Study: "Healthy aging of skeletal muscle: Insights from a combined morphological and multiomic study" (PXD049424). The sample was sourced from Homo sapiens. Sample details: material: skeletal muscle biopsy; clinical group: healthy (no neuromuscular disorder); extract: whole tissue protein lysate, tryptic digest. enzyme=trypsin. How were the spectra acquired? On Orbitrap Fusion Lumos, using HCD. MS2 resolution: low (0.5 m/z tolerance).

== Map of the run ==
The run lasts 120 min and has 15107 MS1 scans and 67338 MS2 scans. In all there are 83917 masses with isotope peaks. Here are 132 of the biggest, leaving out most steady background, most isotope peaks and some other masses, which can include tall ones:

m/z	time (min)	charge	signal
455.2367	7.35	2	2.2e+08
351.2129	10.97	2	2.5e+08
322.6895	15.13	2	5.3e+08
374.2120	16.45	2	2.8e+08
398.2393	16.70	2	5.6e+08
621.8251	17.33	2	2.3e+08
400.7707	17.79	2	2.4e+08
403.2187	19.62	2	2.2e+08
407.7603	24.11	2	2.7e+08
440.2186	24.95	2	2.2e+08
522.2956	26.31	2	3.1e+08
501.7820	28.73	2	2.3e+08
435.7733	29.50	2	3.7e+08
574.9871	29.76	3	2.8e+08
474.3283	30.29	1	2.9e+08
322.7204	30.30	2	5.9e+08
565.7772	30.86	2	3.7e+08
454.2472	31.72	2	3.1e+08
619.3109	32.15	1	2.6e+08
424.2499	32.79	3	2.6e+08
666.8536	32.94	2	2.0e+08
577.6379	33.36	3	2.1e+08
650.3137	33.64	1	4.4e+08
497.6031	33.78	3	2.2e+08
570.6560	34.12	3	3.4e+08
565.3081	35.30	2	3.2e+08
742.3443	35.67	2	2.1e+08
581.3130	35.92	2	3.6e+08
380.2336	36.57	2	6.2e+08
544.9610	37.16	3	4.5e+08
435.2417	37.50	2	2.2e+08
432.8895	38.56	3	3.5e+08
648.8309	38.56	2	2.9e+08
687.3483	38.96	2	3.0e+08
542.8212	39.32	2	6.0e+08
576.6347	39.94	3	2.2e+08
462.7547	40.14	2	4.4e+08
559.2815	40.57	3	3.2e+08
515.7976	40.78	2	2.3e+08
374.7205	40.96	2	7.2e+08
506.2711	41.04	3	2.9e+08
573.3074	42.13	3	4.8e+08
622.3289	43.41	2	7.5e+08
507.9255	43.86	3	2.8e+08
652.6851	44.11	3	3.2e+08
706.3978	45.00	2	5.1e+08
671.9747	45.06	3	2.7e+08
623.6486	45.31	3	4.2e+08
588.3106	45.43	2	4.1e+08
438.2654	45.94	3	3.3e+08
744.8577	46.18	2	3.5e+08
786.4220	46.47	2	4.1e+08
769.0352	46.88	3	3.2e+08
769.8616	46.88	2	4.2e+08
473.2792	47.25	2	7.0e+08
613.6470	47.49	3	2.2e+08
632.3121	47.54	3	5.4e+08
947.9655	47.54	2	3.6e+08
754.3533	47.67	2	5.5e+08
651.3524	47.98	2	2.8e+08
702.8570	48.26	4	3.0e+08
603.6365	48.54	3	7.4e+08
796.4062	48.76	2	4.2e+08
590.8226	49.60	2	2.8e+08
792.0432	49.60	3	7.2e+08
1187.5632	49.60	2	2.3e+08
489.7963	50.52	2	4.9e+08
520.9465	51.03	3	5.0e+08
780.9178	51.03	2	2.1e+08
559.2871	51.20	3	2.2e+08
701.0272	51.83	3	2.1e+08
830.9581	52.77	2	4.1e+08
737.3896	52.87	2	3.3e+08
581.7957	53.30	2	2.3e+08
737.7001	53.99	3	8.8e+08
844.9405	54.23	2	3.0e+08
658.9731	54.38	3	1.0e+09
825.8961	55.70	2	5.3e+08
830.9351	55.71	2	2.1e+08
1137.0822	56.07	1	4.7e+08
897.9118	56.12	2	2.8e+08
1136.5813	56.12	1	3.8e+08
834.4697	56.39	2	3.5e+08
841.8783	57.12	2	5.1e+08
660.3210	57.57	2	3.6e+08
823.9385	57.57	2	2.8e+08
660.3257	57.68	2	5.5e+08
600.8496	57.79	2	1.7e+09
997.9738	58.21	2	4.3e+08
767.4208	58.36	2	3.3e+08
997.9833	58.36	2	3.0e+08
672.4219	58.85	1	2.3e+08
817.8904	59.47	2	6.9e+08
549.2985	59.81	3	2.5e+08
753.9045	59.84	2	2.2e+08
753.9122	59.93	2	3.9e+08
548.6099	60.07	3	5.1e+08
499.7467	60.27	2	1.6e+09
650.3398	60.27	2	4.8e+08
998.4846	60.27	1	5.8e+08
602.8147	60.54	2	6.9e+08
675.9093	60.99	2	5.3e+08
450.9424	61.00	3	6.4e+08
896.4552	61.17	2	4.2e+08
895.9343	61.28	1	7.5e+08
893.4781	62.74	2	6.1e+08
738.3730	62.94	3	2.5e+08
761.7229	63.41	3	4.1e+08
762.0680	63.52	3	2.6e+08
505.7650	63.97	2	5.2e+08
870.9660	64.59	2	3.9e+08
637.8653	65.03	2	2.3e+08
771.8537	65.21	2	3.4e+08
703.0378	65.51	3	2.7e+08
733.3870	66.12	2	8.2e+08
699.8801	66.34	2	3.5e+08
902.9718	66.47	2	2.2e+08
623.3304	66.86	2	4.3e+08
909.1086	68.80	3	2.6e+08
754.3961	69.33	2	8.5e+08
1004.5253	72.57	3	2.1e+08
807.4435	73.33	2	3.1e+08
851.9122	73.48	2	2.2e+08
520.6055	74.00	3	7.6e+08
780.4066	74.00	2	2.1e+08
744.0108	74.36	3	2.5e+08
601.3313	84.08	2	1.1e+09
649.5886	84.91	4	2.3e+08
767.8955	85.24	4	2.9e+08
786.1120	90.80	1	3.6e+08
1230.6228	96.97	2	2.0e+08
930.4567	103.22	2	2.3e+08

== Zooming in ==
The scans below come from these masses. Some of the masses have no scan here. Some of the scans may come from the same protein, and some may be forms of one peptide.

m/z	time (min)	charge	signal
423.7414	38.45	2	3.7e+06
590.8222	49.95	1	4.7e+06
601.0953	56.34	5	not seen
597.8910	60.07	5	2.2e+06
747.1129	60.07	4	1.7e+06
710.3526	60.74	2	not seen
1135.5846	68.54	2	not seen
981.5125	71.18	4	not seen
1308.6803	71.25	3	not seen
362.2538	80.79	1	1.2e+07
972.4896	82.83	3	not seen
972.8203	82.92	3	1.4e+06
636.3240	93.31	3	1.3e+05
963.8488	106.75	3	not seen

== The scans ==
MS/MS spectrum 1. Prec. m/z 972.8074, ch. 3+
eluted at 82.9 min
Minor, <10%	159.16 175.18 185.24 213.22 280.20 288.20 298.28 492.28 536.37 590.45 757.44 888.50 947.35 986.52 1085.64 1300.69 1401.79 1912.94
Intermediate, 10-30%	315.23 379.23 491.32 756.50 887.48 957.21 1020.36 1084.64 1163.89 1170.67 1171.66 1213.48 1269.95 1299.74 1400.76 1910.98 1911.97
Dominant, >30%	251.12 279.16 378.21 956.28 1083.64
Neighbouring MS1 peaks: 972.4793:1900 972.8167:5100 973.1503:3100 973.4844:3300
Identified fragments:
y17++ 956.28
b3 378.21
b2 279.16
y9 1083.64
a2 251.12
b4 491.32
y10 1170.67
y18++ 1020.36
y6 756.50
y21++ 1213.48
y7 887.48
y20++ 1163.89
y10 13C 1171.66
y11 1299.74
b3 13C 379.23
y22++ 1269.95
y12 1400.76
y1 175.18
b5 590.45
y11 13C 1300.69
y8 986.52
imm(W) 159.16
y7 13C 888.50
y6 13C 757.44
y4 536.37
b4 13C 492.28
Peptide candidates:
1. DYVIVTWKPPN(deam)TTTESPVMGYFVDR (confidence 85%)
From: Myomesin-2 (MYOM2, P54296)

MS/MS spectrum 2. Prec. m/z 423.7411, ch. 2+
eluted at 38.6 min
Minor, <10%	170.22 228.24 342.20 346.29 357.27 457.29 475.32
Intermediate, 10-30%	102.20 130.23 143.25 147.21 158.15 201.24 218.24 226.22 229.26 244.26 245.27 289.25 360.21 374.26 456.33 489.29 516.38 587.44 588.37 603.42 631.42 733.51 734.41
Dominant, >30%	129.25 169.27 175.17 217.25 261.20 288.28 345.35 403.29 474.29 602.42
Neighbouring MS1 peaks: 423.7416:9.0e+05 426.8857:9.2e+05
Identified fragments: -
Peptide candidates: no reliable match

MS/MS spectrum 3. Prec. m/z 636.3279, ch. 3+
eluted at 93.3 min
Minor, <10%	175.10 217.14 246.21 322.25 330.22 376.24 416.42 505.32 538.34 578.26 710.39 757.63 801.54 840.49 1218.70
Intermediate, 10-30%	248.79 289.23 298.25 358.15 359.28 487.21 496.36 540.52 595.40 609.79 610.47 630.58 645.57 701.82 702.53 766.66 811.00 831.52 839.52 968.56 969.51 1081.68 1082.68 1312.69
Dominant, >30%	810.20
Identified fragments:
y14++ 810.20
y9 1081.68
y8 968.56
b2 289.23
y11++ 645.57
b14++ 831.52
y10++ 609.79
y13++ 766.66
y4 496.36
y3 359.28
b3-H2O 358.15
y12++ 701.82
y9 13C 1082.68
y4++ 248.79
b4-H2O 487.21
prec-H2O+++ 630.58
y8 13C 969.51
y14+++ 540.52
y5 595.40
y5++ 298.25
y7 839.52
b11 1312.69
b4 505.32
y13-H2O++ 757.63
y6 710.39
y10 1218.70
b3 376.24
y2 246.21
y1 175.10
y7 13C 840.49
Peptide candidates:
1. (fo)-FLSELAHLEEDVHLAR (confidence 85%)
From: Myomesin-2 (MYOM2, P54296)

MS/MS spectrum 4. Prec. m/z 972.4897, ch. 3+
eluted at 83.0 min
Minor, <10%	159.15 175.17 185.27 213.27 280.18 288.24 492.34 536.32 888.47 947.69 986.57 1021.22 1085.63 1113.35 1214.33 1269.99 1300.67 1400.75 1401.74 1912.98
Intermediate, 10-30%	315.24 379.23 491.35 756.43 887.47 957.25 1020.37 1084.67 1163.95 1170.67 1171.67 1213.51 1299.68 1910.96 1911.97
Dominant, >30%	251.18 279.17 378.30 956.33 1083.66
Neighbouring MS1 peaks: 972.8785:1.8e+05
Relative to scan 1, the neutral mass is about 0.95 Da lighter. Shared peaks include scan 1's y10, y11, y12, y17++, y18++, y20++, y21++ and y22++.
Identified fragments:
y17++ 956.33
b3 378.30
b2 279.17
y9 1083.66
a2 251.18
y10 1170.67
b4 491.35
y17 13C 1911.97
y18++ 1020.37
y21++ 1213.51
y17 1910.96
y7 887.47
y20++ 1163.95
y10 13C 1171.67
y6 756.43
b3 13C 379.23
y11 1299.68
y1 175.17
y12 1400.75
y7 13C 888.47
y22++ 1269.99
b4 13C 492.34
y19++ 1113.35
imm(W) 159.15
y8 986.57
y11 13C 1300.67
y12 13C 1401.74
y4 536.32
Peptide candidates:
1. DYVIVTWKPPNTTTESPVMGYFVDR (confidence 90%)
From: Myomesin-2 (MYOM2, P54296)

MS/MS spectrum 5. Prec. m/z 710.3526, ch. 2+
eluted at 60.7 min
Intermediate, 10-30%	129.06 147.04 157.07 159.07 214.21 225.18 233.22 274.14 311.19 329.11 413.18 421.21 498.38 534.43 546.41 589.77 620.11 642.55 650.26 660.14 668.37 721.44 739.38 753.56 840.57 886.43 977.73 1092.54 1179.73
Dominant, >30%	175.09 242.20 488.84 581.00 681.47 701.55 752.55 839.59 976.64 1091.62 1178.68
Identified fragments:
y7 839.59
y6 752.55
y10 1178.68
prec-H2O++ 701.55
y5 681.47
y8++ 488.84
y10-H2O++ 581.00
y1 175.09
y8 976.64
y9 1091.62
b3 242.20
y7 13C 840.57
y10 13C 1179.73
a3 214.21
y3 421.21
b8 739.38
b7 668.37
b9 886.43
b3-NH3 225.18
y9 13C 1092.54
y9++ 546.41
b4-H2O 311.19
y4 534.43
y6 13C 753.56
b4 329.11
b8-H2O 721.44
y8 13C 977.73
y2 274.14
b7-H2O 650.26
Peptide candidates:
1. (fo)-GGVSDHSAFLFVR (confidence 85%)
From: Myomesin-2 (MYOM2, P54296)

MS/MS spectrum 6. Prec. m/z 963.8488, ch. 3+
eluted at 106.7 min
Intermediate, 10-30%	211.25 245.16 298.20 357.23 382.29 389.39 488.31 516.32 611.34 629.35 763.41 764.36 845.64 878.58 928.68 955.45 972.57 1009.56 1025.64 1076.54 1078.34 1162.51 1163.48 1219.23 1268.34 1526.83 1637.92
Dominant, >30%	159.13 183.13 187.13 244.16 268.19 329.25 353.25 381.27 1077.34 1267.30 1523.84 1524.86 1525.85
Identified fragments:
b3 244.16
y12 1523.84
b2 187.13
a4 329.25
a2 159.13
y9 1162.51
b4 357.23
y18++ 1076.54
y8 1025.64
y7 878.58
y3 389.39
y6 763.41
y9 13C 1163.48
Peptide candidates:
1. SVGLPIGLPLSSMIPYTHFDVQFLEK at M+1 (confidence 75%)
From: Myomesin-2 (MYOM2, P54296), if the peptide is right

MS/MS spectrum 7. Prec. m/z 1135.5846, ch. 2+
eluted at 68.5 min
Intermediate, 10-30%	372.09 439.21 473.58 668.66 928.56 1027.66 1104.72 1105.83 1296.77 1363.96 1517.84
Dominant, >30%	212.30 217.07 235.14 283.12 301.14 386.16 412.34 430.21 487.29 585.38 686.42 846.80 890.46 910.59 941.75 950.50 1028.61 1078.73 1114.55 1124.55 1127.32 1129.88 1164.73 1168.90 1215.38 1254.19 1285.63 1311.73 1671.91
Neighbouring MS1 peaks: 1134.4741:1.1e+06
Identified fragments:
y5 585.38
b3 301.14
b3-H2O 283.12
y6 686.42
y10 1164.73
y16++ 950.50
y11 1311.73
y9 1027.66
y8 928.56
b4 372.09
Peptide candidates:
1. GQDAPLEFTFHVEITPNVQK (confidence 90%)
From: Microtubule-associated protein tau (MAPT, P10636)

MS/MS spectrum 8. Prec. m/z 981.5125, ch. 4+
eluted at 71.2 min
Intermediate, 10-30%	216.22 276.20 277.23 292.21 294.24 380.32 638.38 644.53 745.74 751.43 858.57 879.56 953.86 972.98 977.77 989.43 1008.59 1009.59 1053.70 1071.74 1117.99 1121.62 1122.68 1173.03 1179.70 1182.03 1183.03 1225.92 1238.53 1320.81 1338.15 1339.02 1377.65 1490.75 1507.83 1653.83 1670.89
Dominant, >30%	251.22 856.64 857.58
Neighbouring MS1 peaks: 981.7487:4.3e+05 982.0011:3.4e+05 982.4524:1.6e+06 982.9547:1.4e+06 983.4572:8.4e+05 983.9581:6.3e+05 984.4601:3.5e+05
Identified fragments:
y8 856.64
y8 13C 857.58
b2 251.22
y24++ 1338.15
y20+++ 745.74
b6 751.43
y21++ or y31+++ 1182.03
b8 1008.59
y6 644.53
b5 638.38
b3 380.32
y10 1071.74
b9 1121.62
y22++ 1238.53
y18++ 989.43
y20++ 1117.99
b7 879.56
b8 13C 1009.59
y26+++ 972.98
b23++ 1377.65
b9 13C 1122.68
b11 1320.81
Peptide candidates:
1. LHEEEIQELQAQIQEQHVQIDVDVSKPDLTAALR (confidence 99%)
From: Vimentin (VIM, P08670)

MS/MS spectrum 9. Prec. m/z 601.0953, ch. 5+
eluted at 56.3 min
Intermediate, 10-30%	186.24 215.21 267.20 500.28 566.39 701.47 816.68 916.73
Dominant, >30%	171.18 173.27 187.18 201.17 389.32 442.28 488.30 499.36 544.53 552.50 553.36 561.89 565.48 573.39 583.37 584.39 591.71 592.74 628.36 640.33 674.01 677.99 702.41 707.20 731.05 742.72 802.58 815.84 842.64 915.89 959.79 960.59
Identified fragments:
y16++ 959.79
y16+++ 640.33
y17+++ 677.99
y4 552.50
b3 442.28
b5 628.36
y14++ 842.64
y3 389.32
b4 499.36
y15++ 915.89
a2 267.20
Peptide candidates:
1. M(ox)FFGEGQASLSFSHLHKDDEGLYTLR (confidence 90%)
From: Myomesin-2 (MYOM2, P54296)

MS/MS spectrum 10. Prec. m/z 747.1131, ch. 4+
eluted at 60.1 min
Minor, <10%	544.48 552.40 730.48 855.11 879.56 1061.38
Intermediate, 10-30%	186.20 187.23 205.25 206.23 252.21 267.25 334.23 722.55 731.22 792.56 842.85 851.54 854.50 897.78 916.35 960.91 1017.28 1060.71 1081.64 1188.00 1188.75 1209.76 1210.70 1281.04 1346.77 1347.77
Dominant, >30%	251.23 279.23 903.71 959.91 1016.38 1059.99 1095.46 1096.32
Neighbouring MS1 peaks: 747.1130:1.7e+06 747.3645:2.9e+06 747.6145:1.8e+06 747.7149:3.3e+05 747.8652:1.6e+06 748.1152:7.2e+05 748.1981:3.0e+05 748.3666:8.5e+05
Relative to scan 9, this peptide measures about 16.02 Da lighter. Shared peaks include scan 9's y4, y14++, y15++ and y16++.
Identified fragments:
a2 251.23
y18++ 1059.99
y19++ 1095.46
y16++ 959.91
b2 279.23
y17++ 1016.38
y21++ 1188.00
y14++ 842.85
y11 1346.77
y15++ 916.35
y9 1081.64
y11 13C 1347.77
y10 1209.76
y7 851.54
y23++ 1281.04
y6 722.55
y23+++ 854.50
y10 13C 1210.70
y12++ or y19+++ 730.48
y4 552.40
Peptide candidates:
1. MFFGEGQASLSFSHLHKDDEGLYTLR (confidence 99%)
From: Myomesin-2 (MYOM2, P54296)

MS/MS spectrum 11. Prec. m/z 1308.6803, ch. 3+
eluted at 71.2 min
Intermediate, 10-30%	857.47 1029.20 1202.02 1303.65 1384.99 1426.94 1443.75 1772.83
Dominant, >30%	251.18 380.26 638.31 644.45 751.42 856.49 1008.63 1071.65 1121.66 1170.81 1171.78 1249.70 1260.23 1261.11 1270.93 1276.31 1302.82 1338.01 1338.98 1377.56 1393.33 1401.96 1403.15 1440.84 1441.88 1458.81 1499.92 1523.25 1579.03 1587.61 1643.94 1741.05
Identified fragments:
b2 251.18
y8 856.49
y14 1499.92
y26++ 1458.81
y10 1071.65
b23++ 1377.56
y29++ 1643.94
y11 1170.81
b5 638.31
b6 751.42
y27++ 1523.25
b10 1249.70
y28++ 1587.61
b9 1121.66
y11 13C 1171.78
b21++ 1270.93
b8 1008.63
y6 644.45
y16 1741.05
b3 380.26
y31++ 1772.83
y8 13C 857.47
y13 1384.99
b24++ 1426.94
Peptide candidates:
1. LHEEEIQELQAQIQ(deam)EQHVQIDVDVSKPDLTAALR (confidence 30%)
2. LHEEEIQELQAQIQEQ(deam)HVQIDVDVSKPDLTAALR (confidence 30%)
3. LHEEEIQELQAQ(deam)IQEQHVQIDVDVSKPDLTAALR (confidence 15%)
4. LHEEEIQELQAQIQEQHVQ(deam)IDVDVSKPDLTAALR (confidence 5%)
From: Vimentin (VIM, P08670), if the peptide is right

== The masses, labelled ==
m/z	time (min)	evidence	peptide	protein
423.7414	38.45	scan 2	unknown	-
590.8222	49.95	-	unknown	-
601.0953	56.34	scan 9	M(ox)FFGEGQASLSFSHLHKDDEGLYTLR	MYOM2
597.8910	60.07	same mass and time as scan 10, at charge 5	MFFGEGQASLSFSHLHKDDEGLYTLR	MYOM2
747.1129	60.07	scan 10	MFFGEGQASLSFSHLHKDDEGLYTLR	MYOM2
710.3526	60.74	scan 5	(fo)-GGVSDHSAFLFVR	MYOM2
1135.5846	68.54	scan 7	GQDAPLEFTFHVEITPNVQK	MAPT
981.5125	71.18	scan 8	LHEEEIQELQAQIQEQHVQIDVDVSKPDLTAALR	VIM
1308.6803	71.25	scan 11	LHEEEIQELQAQIQ(deam)EQHVQIDVDVSKPDLTAALR (only a guess)	VIM, if the peptide is right
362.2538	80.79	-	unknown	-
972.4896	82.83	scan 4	DYVIVTWKPPNTTTESPVMGYFVDR	MYOM2
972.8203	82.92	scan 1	DYVIVTWKPPN(deam)TTTESPVMGYFVDR	MYOM2
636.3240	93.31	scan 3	(fo)-FLSELAHLEEDVHLAR	MYOM2
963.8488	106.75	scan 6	SVGLPIGLPLSSMIPYTHFDVQFLEK at M+1 (uncertain)	MYOM2, if the peptide is right

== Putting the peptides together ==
- Scans 1, 3, 4, 5, 9 and 10: 4 peptides of Myomesin-2 (MYOM2, P54296). These scans cover residues 104-119, 331-356, 361-373 and 397-421 of its 1465 residues. Scan 6 may belong here too.